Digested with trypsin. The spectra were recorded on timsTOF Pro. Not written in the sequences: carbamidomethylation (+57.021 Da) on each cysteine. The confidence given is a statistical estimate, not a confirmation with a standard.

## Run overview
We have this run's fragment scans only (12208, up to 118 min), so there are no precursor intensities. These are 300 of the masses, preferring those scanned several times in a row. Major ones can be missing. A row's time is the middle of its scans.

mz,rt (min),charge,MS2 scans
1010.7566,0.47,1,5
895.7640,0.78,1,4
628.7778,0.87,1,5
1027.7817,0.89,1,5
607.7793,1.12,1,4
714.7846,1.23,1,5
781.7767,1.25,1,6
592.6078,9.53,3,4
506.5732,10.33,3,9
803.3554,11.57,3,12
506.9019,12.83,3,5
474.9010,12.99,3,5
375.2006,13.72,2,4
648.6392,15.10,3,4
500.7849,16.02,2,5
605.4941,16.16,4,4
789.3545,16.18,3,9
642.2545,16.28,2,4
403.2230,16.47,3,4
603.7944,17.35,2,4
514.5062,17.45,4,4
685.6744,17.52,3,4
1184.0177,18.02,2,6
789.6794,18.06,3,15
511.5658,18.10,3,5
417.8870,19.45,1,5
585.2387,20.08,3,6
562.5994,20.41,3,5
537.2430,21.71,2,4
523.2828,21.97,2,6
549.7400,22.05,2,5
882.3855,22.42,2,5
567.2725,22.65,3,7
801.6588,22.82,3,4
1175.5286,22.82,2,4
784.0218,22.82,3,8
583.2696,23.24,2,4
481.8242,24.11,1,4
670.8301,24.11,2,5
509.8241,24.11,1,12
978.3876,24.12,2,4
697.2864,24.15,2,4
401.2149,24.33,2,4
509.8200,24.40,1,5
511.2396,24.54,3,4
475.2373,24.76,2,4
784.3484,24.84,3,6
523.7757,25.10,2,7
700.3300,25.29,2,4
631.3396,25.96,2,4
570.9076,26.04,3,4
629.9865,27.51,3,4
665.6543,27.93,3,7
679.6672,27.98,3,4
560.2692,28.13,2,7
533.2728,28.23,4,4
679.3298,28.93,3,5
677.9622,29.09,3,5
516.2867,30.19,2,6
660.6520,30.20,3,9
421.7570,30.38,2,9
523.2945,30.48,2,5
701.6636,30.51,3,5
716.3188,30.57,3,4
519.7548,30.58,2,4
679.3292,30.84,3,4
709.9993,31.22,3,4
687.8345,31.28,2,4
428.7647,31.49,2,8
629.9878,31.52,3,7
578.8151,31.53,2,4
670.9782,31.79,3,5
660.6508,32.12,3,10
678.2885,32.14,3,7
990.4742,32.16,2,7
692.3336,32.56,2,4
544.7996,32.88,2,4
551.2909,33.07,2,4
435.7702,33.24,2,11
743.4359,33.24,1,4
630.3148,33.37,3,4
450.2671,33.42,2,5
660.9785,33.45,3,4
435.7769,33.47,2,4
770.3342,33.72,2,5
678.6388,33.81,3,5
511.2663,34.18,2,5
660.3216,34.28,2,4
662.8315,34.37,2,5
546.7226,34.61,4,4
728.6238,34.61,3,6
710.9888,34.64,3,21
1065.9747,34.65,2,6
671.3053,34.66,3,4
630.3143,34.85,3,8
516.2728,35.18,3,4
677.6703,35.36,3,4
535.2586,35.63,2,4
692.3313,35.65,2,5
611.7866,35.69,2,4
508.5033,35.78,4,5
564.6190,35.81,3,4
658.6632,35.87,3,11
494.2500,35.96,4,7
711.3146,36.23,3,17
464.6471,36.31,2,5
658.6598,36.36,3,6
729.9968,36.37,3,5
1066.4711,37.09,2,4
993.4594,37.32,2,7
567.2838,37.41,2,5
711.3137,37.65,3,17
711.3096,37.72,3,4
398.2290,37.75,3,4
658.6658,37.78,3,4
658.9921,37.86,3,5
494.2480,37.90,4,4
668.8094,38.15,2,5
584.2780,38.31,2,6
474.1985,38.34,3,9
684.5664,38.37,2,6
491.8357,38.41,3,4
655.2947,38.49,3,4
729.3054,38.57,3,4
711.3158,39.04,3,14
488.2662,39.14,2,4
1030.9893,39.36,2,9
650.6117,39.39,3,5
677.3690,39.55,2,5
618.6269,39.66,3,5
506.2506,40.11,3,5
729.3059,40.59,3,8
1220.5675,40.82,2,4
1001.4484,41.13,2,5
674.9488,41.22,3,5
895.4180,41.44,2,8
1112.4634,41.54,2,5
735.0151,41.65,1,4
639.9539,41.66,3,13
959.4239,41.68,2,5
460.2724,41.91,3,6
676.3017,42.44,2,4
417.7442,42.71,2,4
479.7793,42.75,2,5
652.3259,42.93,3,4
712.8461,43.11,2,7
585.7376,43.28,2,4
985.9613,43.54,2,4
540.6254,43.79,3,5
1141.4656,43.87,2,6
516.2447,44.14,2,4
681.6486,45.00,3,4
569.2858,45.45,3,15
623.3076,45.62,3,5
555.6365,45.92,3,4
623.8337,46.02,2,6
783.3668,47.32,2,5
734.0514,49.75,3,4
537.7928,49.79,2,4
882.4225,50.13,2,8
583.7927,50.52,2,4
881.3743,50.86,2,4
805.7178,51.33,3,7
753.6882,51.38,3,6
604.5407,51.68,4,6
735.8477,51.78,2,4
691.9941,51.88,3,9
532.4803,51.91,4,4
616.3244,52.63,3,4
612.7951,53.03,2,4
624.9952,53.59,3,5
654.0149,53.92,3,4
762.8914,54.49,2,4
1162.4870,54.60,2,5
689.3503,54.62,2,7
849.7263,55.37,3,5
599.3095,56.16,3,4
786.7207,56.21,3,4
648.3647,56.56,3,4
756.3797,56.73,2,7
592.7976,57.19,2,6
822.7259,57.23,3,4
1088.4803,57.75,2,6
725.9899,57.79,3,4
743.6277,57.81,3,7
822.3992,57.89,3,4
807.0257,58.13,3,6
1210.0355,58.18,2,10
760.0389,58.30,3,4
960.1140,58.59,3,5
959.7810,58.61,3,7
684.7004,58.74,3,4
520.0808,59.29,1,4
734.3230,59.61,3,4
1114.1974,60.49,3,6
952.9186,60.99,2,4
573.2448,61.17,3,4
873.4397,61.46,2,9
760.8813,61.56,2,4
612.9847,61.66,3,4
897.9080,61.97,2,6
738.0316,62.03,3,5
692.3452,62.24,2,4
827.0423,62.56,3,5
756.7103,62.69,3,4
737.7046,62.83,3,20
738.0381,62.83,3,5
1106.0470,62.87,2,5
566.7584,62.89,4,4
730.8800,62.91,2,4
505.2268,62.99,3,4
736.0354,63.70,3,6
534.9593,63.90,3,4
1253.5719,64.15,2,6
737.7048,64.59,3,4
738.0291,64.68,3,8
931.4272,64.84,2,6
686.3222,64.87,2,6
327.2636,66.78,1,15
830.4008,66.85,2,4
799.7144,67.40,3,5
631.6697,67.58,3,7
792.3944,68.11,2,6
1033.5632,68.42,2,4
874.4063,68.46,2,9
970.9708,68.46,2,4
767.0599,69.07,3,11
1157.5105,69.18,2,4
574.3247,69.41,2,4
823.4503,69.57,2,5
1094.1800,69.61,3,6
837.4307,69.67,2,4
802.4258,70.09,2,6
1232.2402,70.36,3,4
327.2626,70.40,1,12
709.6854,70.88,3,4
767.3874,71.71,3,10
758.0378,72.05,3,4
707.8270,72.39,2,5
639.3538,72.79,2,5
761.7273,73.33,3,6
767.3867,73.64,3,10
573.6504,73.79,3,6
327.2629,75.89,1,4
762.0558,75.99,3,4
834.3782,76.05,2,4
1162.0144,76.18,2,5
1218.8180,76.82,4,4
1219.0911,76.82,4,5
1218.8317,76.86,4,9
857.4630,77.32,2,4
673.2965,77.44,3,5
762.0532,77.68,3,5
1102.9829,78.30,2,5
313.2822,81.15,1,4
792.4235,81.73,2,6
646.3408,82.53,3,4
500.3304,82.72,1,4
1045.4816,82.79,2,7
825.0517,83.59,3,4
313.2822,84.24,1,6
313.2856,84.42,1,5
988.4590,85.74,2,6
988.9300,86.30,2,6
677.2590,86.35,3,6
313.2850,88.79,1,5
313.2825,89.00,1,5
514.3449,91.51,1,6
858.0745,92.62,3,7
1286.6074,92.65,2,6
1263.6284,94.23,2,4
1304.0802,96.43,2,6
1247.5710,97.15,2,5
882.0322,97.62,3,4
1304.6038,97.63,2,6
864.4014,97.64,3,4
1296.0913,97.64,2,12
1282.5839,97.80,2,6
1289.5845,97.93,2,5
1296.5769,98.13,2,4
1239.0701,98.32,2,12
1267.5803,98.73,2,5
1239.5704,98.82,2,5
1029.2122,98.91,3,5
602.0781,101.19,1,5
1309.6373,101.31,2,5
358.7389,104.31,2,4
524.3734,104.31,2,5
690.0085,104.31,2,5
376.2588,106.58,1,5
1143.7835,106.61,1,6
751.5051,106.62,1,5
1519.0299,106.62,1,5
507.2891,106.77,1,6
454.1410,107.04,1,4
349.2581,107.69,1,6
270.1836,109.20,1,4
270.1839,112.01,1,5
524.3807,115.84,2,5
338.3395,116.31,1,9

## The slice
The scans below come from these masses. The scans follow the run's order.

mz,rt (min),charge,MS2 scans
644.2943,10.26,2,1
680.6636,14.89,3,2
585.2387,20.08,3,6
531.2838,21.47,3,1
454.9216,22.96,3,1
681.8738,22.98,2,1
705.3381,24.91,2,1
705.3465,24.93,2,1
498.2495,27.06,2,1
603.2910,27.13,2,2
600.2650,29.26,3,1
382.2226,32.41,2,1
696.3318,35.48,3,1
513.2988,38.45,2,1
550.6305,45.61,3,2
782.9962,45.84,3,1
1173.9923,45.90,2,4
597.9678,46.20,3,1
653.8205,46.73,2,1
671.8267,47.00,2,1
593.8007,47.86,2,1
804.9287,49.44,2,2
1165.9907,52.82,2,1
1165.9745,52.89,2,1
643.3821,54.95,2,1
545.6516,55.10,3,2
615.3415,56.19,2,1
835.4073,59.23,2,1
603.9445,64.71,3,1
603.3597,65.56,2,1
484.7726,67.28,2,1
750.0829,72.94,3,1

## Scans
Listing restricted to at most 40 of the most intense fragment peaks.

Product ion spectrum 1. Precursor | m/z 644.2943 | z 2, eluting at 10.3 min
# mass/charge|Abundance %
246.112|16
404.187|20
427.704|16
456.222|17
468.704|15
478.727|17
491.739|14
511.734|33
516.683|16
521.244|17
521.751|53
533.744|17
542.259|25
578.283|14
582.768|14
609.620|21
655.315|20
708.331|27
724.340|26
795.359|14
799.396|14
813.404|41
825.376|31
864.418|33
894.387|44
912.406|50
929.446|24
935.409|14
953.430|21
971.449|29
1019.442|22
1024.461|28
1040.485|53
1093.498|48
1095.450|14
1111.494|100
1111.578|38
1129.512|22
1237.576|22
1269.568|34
Suggested sequence: SASASAAHAASQAAS, 99%
Peaks accounted for:
b3 246.112
b10-H2O^2+ 404.187
b12-H2O^2+ 511.734
y12^2+ 521.751
b14-H2O^2+ 582.768
y8-H2O 724.340
y9-H2O 795.359
b10 825.376
b11-H2O 894.387
b11 912.406
y11-H2O 953.430
y11 971.449
y12-H2O 1024.461
b12 1040.485
b13-H2O 1093.498
b13 1111.494
y13 1129.512

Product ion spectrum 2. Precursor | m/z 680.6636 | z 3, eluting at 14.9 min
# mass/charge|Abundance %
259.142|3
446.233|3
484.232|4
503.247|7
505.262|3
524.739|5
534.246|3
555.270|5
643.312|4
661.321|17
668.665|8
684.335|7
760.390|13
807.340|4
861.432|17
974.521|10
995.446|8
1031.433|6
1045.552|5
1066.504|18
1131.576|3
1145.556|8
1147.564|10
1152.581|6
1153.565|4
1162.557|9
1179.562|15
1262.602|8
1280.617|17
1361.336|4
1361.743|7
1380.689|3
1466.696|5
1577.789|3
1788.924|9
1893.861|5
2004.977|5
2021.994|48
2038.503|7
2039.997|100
Suggested sequence: DHSNKPQSTAITVSAGQGNK, 90%
Peaks accounted for:
y4 446.233
y5 503.247
b10-H2O^2+ 524.739
y7-H2O 643.312
y7 661.321
y8 760.390
y9 861.432
y10 974.521
b9 995.446
y11 1045.552
b11-NH3 1162.557
b11 1179.562
b12-H2O 1262.602
b12 1280.617
b14 1466.696
b19 1893.861
p 2039.997

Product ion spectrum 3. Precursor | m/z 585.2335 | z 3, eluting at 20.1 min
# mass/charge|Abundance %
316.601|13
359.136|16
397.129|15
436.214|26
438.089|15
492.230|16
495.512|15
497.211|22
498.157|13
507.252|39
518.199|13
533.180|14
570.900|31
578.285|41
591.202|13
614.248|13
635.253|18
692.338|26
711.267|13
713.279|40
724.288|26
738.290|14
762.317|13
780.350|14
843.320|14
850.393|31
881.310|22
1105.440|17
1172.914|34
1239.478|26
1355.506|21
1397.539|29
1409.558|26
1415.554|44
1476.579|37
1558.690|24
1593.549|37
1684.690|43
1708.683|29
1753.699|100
Suggested sequence: no confident match

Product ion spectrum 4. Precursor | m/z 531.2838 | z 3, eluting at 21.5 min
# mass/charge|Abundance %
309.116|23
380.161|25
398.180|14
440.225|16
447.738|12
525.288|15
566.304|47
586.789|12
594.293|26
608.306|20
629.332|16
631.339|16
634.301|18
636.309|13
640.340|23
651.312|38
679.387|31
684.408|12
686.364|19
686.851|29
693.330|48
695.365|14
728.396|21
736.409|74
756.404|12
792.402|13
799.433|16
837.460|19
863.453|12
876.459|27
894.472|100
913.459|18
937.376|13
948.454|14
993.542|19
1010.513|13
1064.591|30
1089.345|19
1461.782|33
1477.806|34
Suggested sequence: LAQGGTAVGTGINAHPK, 99%
Peaks accounted for:
y9^2+ 447.738
p-H2O^3+ 525.288
y5 566.304
y14-H2O^2+ 631.339
y14^2+ 640.340
y6 679.387
y15-H2O^2+ 695.365
y7 736.409
y8 837.460
y9-H2O 876.459
y9 894.472
b11 913.459
y10 993.542
y11 1064.591

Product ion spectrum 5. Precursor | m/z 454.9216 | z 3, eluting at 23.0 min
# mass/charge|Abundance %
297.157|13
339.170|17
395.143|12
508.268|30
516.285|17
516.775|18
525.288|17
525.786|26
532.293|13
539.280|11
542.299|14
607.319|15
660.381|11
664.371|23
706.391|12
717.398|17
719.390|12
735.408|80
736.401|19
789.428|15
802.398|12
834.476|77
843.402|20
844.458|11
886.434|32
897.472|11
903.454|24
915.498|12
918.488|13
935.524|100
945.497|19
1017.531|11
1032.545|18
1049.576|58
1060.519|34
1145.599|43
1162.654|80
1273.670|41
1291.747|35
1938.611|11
Suggested sequence: AELNTVARPYTK, 90%
Peaks accounted for:
y4 508.268
y9-H2O^2+ 516.285
y9-NH3^2+ 516.775
y9^2+ 525.288
y5 664.371
y6-H2O 717.398
y6 735.408
y7 834.476
y8-NH3 918.488
y8 935.524
y9-NH3 1032.545
y9 1049.576
y10 1162.654
y11-H2O 1273.670

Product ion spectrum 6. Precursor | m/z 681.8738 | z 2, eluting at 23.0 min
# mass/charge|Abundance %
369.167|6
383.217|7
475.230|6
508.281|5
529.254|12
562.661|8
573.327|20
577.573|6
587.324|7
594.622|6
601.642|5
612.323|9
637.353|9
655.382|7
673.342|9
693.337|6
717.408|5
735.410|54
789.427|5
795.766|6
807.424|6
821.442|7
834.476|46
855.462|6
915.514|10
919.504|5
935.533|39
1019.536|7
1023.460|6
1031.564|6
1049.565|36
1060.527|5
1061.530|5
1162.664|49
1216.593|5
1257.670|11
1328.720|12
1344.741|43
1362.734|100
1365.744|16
Same neutral mass as scan 5, at another charge and at about the same time. The peaks in common include scan 5's y4, y6, y7, y8, y9 and y10.
Suggested sequence: AELNTVARPYTK, 99%
Peaks accounted for:
y4 508.281
b5 529.254
y10-NH3^2+ 573.327
y11-H2O^2+ 637.353
p-NH3^2+ 673.342
y6-H2O 717.408
y6 735.410
y7 834.476
b8 855.462
y8 935.533
y9-H2O 1031.564
y9 1049.565
y10 1162.664
p 1362.734

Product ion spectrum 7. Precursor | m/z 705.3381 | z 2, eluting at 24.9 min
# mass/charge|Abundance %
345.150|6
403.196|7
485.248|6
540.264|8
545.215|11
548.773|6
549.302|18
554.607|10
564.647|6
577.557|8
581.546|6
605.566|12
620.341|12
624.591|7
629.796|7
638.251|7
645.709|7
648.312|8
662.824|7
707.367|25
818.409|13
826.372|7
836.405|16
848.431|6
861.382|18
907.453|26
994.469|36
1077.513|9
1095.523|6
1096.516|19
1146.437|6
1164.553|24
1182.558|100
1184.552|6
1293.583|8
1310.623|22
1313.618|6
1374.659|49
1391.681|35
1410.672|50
Suggested sequence: VQSTSAESAPSAFK, 99%
Peaks accounted for:
internal PSAF 403.196
y5 549.302
y6 620.341
y7 707.367
y8-H2O 818.409
y8 836.405
b9 861.382
y9 907.453
y10 994.469
y11-H2O 1077.513
y11 1095.523
y12-H2O 1164.553
y12 1182.558
y13-NH3 1293.583
y13 1310.623

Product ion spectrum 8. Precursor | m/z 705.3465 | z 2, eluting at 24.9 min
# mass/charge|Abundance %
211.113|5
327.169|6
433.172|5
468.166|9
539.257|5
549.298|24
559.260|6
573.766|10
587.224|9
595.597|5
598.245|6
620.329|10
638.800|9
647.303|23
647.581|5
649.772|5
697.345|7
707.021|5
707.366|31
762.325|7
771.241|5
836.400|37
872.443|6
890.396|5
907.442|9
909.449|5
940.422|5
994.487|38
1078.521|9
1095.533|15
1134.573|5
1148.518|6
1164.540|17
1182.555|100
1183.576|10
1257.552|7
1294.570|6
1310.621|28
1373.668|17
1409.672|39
The same precursor as scan 7 and at about the same time. Recurring here: that scan's y6, y7, y8, y9, y10, y11, y12 and y13.
Suggested sequence: VQSTSAESAPSAFK, 99%
Peaks accounted for:
y11-H2O^2+ 539.257
y5 549.298
y6 620.329
y13-NH3^2+ 647.303
y7 707.366
y8 836.400
y9 907.442
b10-H2O 940.422
y10 994.487
y11-NH3 1078.521
y11 1095.533
y12-H2O 1164.540
y12 1182.555
y13 1310.621
p 1409.672

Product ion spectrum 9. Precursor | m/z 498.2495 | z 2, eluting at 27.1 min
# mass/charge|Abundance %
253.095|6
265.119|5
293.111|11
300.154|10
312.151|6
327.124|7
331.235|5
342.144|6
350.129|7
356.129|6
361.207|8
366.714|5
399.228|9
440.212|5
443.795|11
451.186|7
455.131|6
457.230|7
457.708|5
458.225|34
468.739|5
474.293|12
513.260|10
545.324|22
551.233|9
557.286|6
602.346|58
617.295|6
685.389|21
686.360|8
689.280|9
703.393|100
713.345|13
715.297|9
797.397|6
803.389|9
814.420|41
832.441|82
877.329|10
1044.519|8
Suggested sequence: YETGALDVK, 99%
Peaks accounted for:
a2 265.119
b2 293.111
internal ALD 300.154
y3 361.207
b4 451.186
y4 474.293
y5 545.324
y6 602.346
b6-H2O 617.295
y7-H2O 685.389
y7-NH3 686.360
y7 703.393
y8-H2O 814.420
y8 832.441

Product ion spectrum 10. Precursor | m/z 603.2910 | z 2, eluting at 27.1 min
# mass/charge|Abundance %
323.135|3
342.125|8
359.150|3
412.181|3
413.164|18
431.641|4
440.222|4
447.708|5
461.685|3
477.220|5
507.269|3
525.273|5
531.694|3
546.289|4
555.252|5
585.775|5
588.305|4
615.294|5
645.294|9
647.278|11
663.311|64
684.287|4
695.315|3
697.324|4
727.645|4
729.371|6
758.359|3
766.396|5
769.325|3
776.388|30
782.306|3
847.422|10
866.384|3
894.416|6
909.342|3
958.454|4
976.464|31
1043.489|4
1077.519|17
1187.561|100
Suggested sequence: QTEAIWNSEK, 99%
Peaks accounted for:
b3-NH3 342.125
b3 359.150
b4-H2O 412.181
b4-NH3 413.164
y4 477.220
b5-H2O 525.273
y5-H2O 645.294
y5 663.311
b6 729.371
y6 776.388
y7 847.422
y8-H2O 958.454
y8 976.464
y9 1077.519

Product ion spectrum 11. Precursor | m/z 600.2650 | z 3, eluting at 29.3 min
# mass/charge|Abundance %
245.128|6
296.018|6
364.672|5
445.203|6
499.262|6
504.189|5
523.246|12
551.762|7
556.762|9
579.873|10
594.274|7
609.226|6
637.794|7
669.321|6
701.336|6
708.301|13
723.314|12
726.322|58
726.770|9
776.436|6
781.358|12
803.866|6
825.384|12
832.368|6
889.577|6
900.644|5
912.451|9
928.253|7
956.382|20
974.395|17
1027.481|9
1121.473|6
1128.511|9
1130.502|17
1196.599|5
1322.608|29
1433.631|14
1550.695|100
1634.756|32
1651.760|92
Suggested sequence: FTVEGHTDSVGSASYNK, 90%
Peaks accounted for:
b11-H2O^2+ 556.762
p-H2O^3+ 594.274
y6 669.321
y14^2+ 726.322
y9 912.451
y10 1027.481
y11 1128.511
b11 1130.502
y13 1322.608
y14-H2O 1433.631
y15 1550.695
y16-NH3 1634.756
y16 1651.760

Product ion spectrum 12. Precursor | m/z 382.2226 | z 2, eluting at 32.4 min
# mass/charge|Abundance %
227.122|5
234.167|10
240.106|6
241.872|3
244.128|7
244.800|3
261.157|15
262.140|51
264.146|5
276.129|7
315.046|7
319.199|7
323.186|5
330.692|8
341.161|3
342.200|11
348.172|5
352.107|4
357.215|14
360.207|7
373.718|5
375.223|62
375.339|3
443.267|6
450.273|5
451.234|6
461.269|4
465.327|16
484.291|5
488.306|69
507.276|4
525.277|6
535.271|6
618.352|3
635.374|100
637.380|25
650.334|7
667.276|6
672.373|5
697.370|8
Suggested sequence: GAFIIDK, 99%
Peaks accounted for:
y2-H2O 244.128
internal FI 261.157
y2 262.140
internal IID 342.200
y3-H2O 357.215
y3 375.223
b5-H2O 484.291
y4 488.306
y5-NH3 618.352
y5 635.374

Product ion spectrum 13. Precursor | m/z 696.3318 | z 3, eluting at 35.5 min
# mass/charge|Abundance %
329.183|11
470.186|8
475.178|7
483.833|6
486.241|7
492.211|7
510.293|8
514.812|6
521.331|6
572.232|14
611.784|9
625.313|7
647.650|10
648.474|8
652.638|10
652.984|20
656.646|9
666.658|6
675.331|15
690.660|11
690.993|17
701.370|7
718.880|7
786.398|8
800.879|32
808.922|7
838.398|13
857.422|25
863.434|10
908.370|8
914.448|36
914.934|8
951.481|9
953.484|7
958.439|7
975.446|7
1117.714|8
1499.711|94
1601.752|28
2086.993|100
Suggested sequence: MQNLTPEGQHLVTTM[+15.9949]SQR, 90%
Peaks accounted for:
y6-CH4SO 675.331
p-NH3^3+ 690.660
p-NH3^3+ isotope 690.993
y14^2+ 800.879
y7 838.398
y15^2+ 857.422
y16^2+ 914.448
y8 951.481
y13 1499.711

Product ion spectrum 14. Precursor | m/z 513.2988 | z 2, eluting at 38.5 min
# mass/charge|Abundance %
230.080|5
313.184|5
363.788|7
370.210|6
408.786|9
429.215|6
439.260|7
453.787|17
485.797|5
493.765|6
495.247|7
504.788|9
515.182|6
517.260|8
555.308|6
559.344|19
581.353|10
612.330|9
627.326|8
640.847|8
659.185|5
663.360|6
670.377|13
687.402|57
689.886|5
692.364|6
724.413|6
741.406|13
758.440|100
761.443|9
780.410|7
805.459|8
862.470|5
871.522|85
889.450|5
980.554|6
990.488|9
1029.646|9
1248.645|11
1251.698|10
Suggested sequence: GPIAQIEAVK, 99%
Peaks accounted for:
internal IAQ 313.184
p-NH3^2+ 504.788
y5 559.344
y6-NH3 670.377
y6 687.402
b7-NH3 692.364
y7-NH3 741.406
y7 758.440
b9-NH3 862.470
y8 871.522

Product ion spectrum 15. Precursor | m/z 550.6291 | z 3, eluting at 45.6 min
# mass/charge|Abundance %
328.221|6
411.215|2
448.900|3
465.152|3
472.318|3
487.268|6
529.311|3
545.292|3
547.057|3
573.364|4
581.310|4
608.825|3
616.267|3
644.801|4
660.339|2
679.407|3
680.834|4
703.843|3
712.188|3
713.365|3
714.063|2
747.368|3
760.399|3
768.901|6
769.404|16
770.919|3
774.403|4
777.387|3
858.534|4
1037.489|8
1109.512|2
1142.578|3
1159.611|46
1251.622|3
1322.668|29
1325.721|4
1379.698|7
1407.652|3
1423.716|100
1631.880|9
Suggested sequence: LITYGEDRETALIR, 99%
Peaks accounted for:
b3 328.221
y4 472.318
y8^2+ 487.268
y5 573.364
y12-NH3^2+ 703.843
y13-NH3^2+ 760.399
y13^2+ 768.901
y10-NH3 1142.578
y10 1159.611
y11 1322.668
y12 1423.716

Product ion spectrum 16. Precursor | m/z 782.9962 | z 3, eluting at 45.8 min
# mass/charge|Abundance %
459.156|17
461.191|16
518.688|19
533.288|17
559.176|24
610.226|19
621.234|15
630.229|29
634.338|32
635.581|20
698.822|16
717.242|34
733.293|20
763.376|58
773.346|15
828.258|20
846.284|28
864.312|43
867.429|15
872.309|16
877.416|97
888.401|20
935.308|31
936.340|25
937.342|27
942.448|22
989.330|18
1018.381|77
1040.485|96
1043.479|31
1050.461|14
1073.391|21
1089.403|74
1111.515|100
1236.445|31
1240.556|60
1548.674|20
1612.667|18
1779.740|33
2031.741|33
Suggested sequence: EM[+15.9949]ANDASEATAEAYNETVEGTK, 90%
Peaks accounted for:
y5 533.288
b5-H2O 559.176
y6 634.338
b7-H2O 717.242
y7 763.376
b8-H2O 846.284
y8 877.416
b10-H2O 1018.381
y9 1040.485
b11-H2O 1089.403
y10 1111.515
b12 1236.445
y11 1240.556

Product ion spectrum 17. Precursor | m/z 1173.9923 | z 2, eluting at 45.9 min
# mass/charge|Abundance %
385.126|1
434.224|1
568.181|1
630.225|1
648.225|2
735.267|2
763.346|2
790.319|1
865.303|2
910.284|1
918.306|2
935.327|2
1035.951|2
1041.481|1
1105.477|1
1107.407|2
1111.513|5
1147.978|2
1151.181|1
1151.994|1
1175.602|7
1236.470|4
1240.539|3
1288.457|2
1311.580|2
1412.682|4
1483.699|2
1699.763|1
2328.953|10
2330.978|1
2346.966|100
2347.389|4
Suggested sequence: EM[+15.9949]ANDASEATAEAYNETVEGTK, 90%
Peaks accounted for:
y4 434.224
b6-H2O 630.225
b6 648.225
b7 735.267
b9-NH3 918.306
b9 935.327
y20^2+ 1035.951
b11 1107.407
y10 1111.513
b12 1236.470
y13 1412.682
y14 1483.699
y16 1699.763

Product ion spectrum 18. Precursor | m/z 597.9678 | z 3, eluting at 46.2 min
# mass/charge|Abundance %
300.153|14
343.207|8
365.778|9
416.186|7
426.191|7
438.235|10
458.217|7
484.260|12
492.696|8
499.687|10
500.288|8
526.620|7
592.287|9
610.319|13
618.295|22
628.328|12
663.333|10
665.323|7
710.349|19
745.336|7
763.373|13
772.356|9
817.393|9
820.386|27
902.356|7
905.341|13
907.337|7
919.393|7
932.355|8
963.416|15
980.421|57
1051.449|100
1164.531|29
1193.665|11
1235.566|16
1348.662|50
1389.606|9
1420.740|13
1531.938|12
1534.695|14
Suggested sequence: TGVDALAIACGTSHGAYK, 90%
Peaks accounted for:
internal DAL 300.153
b5-H2O 426.191
y4 438.235
p-NH3^3+ 592.287
b7-H2O 610.319
y12^2+ 618.295
b7 628.328
y14^2+ 710.349
y7 763.373
y16^2+ 817.393
y8 820.386
y9-NH3 963.416
y9 980.421
y10 1051.449
y11 1164.531
y12 1235.566
y13 1348.662
y15 1534.695

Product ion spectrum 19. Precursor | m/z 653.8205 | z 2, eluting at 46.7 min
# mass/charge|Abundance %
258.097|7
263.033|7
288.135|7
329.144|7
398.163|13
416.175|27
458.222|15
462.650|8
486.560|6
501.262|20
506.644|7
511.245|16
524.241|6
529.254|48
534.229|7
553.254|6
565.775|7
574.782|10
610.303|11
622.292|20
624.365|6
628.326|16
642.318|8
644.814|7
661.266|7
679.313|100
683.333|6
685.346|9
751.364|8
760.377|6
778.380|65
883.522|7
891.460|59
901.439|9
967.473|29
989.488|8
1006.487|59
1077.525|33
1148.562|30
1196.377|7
Suggested sequence: SAAADLVGADNFR, 99%
Peaks accounted for:
internal AAAD 329.144
b5-H2O 398.163
b5 416.175
a6 501.262
b6-H2O 511.245
b6 529.254
y4-NH3 534.229
y11-H2O^2+ 565.775
y11^2+ 574.782
y12^2+ 610.303
y5 622.292
b7 628.326
p-H2O^2+ 644.814
y6 679.313
b8 685.346
y7-H2O 760.377
y7 778.380
y8 891.460
y9 1006.487
y10 1077.525
y11 1148.562

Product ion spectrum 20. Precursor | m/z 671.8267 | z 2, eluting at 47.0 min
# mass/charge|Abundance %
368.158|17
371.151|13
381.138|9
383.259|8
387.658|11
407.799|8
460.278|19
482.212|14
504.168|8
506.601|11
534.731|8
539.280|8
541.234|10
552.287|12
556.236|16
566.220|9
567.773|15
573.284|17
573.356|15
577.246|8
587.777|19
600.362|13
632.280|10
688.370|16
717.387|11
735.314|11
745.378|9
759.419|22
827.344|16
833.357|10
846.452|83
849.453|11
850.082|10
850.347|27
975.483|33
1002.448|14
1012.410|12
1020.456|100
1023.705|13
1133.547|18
Suggested sequence: [-17.0265]-QQQESADIEALK, 99%
Peaks accounted for:
b3 368.158
y4 460.278
y10^2+ 552.287
b5-H2O 566.220
y5 573.356
y6 688.370
y7 759.419
y8 846.452
y9 975.483
b9 1012.410

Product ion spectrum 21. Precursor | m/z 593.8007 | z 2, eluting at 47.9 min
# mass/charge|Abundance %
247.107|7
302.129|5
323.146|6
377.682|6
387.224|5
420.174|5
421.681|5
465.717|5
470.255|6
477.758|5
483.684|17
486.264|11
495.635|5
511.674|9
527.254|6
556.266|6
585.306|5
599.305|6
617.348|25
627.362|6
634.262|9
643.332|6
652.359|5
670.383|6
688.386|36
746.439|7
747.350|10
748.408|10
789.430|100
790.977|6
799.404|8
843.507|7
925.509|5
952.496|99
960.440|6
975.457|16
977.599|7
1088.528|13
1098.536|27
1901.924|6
Suggested sequence: AYYTAELLDK, 90%
Peaks accounted for:
y5 617.348
y6-H2O 670.383
y6 688.386
y7 789.430
y8 952.496
y9-NH3 1098.536

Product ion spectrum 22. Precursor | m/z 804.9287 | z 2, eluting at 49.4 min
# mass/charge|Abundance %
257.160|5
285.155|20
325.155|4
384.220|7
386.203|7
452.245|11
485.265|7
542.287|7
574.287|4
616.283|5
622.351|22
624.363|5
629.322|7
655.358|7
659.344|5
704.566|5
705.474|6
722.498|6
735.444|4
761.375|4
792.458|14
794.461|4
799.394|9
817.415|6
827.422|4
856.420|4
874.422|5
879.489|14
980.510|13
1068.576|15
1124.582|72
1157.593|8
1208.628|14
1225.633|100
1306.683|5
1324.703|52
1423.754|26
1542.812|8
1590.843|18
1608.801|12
Suggested sequence: NAVVTGSTSGIGLAYAK, 99%
Peaks accounted for:
a3 257.160
b3 285.155
b4 384.220
y4 452.245
b5 485.265
b6 542.287
y6 622.351
b7 629.322
y7 735.444
y8 792.458
b9-H2O 799.394
b9 817.415
b10-H2O 856.420
b10 874.422
y9 879.489
y12 1124.582
b13 1157.593
y13-NH3 1208.628
y13 1225.633
y14-H2O 1306.683
y14 1324.703
y15 1423.754

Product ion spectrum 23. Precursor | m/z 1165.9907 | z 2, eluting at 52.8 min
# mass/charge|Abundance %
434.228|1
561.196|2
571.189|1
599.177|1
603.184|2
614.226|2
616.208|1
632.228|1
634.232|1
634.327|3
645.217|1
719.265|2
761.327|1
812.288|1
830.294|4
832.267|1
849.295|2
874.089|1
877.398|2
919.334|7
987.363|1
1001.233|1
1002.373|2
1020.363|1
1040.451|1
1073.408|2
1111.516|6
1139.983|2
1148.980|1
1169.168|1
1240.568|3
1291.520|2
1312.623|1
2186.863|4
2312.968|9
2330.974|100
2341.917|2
Compared with scan 17, this peptide measures about 16.00 Da lighter. Recurring here: scan 17's y4 and y10. Shifted by that mass: that scan's b6 to 632.228, b7 to 719.265, b9 to 919.334.
Suggested sequence: EMANDASEATAEAYNETVEGTK, 90%
Peaks accounted for:
y4 434.228
b5 561.196
b6-H2O 614.226
b6 632.228
b7 719.265
b8-H2O 830.294
y17-NH3^2+ 877.398
b9 919.334
b10-H2O 1002.373
b11-H2O 1073.408
y10 1111.516
y11 1240.568
b13 1291.520
p 2330.974

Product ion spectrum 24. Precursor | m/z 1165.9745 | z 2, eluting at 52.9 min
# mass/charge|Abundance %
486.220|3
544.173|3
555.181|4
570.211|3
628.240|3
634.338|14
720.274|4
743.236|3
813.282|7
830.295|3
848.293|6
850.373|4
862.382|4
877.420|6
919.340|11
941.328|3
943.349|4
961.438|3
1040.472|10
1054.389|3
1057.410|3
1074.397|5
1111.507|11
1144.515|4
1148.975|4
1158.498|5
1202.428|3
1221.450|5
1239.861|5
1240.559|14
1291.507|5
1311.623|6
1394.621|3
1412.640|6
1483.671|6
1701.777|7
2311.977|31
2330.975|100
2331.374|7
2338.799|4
The same precursor as scan 23 and at about the same time. Recurring here: scan 23's b9, b13, y10 and y11.
Suggested sequence: EMANDASEATAEAYNETVEGTK, 90%
Peaks accounted for:
b5-NH3 544.173
y6 634.338
b8-H2O 830.295
b8 848.293
y16^2+ 850.373
y8 877.420
b9 919.340
y9 1040.472
b11-NH3 1074.397
y10 1111.507
y11 1240.559
b13 1291.507
y12 1311.623
y13-H2O 1394.621
y13 1412.640
y14 1483.671
p 2330.975

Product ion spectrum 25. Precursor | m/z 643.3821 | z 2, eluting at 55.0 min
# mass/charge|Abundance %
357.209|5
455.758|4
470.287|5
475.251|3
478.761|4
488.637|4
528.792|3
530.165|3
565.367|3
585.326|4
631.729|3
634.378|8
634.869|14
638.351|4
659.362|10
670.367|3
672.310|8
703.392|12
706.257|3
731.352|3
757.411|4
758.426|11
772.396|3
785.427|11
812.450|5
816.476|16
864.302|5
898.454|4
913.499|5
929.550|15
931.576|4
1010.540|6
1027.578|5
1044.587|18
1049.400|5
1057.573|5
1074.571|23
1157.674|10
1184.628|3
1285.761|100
Suggested sequence: KLDIISNEILK, 99%
Peaks accounted for:
b3 357.209
b4 470.287
b5-H2O 565.367
p-H2O^2+ 634.378
p-NH3^2+ 634.869
y6 703.392
y7 816.476
b8 913.499
y8 929.550
y9-NH3 1027.578
y9 1044.587
y10 1157.674
p 1285.761

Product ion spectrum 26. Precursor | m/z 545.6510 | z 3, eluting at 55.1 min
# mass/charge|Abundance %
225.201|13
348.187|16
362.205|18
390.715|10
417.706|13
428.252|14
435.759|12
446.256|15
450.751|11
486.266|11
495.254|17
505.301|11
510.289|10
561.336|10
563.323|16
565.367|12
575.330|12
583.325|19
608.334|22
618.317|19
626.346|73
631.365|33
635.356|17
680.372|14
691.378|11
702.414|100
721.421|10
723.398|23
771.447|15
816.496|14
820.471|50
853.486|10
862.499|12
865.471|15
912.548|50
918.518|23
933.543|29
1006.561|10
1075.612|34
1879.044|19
Suggested sequence: ALDKPTPPLAAIVGGSK, 99%
Peaks accounted for:
y4 348.187
b7^2+ 362.205
b4 428.252
y11^2+ 505.301
internal PLAAIV 565.367
b6-H2O 608.334
b6 626.346
y7 631.365
y8 702.414
b7 723.398
b8 820.471
y10 912.548
b9 933.543
b11 1075.612

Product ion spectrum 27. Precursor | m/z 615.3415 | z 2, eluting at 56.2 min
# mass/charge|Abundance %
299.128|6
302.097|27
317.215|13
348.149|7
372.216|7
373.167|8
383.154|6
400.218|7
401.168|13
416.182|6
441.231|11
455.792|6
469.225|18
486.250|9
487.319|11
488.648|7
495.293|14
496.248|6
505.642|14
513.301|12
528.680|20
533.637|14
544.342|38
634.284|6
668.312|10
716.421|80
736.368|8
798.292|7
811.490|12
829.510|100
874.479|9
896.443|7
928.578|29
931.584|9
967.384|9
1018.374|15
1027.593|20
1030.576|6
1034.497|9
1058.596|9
Suggested sequence: GDEVLTAGGILGK, 99%
Peaks accounted for:
b3 302.097
y3 317.215
a4 373.167
b4-H2O 383.154
b4 401.168
y10-H2O^2+ 455.792
y5 487.319
y6 544.342
b7-H2O 668.312
y8 716.421
y9-H2O 811.490
y9 829.510
y10 928.578

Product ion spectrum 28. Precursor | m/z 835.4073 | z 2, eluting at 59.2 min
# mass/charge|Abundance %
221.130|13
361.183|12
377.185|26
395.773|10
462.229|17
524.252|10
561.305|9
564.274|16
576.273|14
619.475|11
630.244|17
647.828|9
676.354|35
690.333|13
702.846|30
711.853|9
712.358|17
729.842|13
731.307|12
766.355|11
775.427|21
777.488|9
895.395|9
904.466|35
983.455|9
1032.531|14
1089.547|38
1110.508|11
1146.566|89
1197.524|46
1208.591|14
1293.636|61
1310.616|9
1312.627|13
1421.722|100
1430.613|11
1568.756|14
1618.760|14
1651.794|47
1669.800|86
Suggested sequence: TFQFGGQEVTIETGR, 99%
Peaks accounted for:
a2 221.130
b3 377.185
y4 462.229
b4 524.252
y6 676.354
y13-NH3^2+ 702.846
b7 766.355
y7 775.427
b8 895.395
y8 904.466
y9 1032.531
y10 1089.547
y11 1146.566
b11 1208.591
y12 1293.636
y13 1421.722
y14 1568.756

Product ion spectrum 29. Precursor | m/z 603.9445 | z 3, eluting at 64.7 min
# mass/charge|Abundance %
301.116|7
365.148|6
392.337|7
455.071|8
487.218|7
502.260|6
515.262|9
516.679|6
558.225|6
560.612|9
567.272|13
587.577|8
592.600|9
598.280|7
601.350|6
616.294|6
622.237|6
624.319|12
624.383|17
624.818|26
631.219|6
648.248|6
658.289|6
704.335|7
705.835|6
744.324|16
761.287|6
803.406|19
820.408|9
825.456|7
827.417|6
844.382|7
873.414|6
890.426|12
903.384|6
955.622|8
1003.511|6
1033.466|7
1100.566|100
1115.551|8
Suggested sequence: DGQDFFPLSVHYQEK, 99%
Peaks accounted for:
b3 301.116
y8^2+ 502.260
internal HYQE 558.225
y4 567.272
p-NH3^3+ 598.280
y10^2+ 624.319
y5 704.335
y6 803.406
y7 890.426
b8-NH3 903.384
y8 1003.511
y9 1100.566

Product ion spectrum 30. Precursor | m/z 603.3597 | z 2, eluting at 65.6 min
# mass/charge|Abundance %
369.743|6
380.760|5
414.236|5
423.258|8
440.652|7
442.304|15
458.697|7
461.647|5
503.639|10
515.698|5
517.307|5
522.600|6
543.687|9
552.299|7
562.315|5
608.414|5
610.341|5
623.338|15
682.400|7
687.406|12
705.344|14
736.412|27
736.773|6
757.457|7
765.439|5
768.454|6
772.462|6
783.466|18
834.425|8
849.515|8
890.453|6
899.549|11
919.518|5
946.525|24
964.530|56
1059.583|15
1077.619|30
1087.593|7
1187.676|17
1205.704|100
Suggested sequence: KLDLLAEYLK, 99%
Peaks accounted for:
y3 423.258
y4 552.299
y5 623.338
y6 736.412
b7-H2O 765.439
b7 783.466
y7 849.515
b8 946.525
y8 964.530
y9 1077.619
p 1205.704

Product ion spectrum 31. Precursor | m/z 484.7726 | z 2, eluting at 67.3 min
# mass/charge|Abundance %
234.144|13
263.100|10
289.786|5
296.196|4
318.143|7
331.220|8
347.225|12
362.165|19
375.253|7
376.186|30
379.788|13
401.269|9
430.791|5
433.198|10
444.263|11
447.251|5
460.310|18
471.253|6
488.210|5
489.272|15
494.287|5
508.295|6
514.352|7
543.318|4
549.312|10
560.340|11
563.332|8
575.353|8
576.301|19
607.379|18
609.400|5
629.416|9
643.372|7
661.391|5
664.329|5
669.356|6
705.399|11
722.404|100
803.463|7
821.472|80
Suggested sequence: FVDFLLSK, 99%
Peaks accounted for:
y2 234.144
internal DF 263.100
y3 347.225
b3 362.165
internal DFL 376.186
y4 460.310
y5 607.379
y6 722.404
y7-H2O 803.463
y7 821.472

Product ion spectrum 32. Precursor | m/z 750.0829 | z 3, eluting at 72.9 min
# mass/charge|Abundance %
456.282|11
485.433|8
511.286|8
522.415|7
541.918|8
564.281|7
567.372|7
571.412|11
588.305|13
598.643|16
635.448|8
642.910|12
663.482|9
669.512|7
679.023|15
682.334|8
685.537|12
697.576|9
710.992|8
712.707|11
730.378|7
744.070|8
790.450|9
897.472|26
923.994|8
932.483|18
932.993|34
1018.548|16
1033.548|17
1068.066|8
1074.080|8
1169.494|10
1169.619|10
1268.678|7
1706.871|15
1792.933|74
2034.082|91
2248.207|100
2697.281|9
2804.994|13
Suggested sequence: LTGLAPENIAVHNQLIGGAFGR, 90%
Peaks accounted for:
b5 456.282
y6 564.281
p-H2O^3+ 744.070
y8 790.450
y18-NH3^2+ 923.994
y18^2+ 932.483
y18^2+ isotope 932.993
y21^2+ 1068.066
y11 1169.619
y12 1268.678
y17 1792.933
y20 2034.082
p 2248.207

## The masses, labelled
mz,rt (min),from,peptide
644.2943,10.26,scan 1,SASASAAHAASQAAS
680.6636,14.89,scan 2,DHSNKPQSTAITVSAGQGNK
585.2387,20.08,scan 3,unassigned
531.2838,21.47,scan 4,LAQGGTAVGTGINAHPK
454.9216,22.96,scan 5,AELNTVARPYTK
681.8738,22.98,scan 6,AELNTVARPYTK
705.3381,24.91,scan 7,VQSTSAESAPSAFK
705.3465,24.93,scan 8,VQSTSAESAPSAFK
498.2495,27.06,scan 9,YETGALDVK
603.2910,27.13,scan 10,QTEAIWNSEK
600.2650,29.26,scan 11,FTVEGHTDSVGSASYNK
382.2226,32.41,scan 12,GAFIIDK
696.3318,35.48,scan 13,MQNLTPEGQHLVTTM[+15.9949]SQR
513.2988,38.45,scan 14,GPIAQIEAVK
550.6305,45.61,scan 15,LITYGEDRETALIR
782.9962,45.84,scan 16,EM[+15.9949]ANDASEATAEAYNETVEGTK
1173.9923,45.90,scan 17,EM[+15.9949]ANDASEATAEAYNETVEGTK
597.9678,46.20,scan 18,TGVDALAIACGTSHGAYK
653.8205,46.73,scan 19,SAAADLVGADNFR
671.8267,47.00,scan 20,[-17.0265]-QQQESADIEALK
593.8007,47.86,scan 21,AYYTAELLDK
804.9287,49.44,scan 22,NAVVTGSTSGIGLAYAK
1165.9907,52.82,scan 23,EMANDASEATAEAYNETVEGTK
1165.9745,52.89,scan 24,EMANDASEATAEAYNETVEGTK
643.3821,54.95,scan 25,KLDIISNEILK
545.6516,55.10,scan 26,ALDKPTPPLAAIVGGSK
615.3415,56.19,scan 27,GDEVLTAGGILGK
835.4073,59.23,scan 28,TFQFGGQEVTIETGR
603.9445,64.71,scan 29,DGQDFFPLSVHYQEK
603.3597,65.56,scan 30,KLDLLAEYLK
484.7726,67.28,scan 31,FVDFLLSK
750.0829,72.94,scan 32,LTGLAPENIAVHNQLIGGAFGR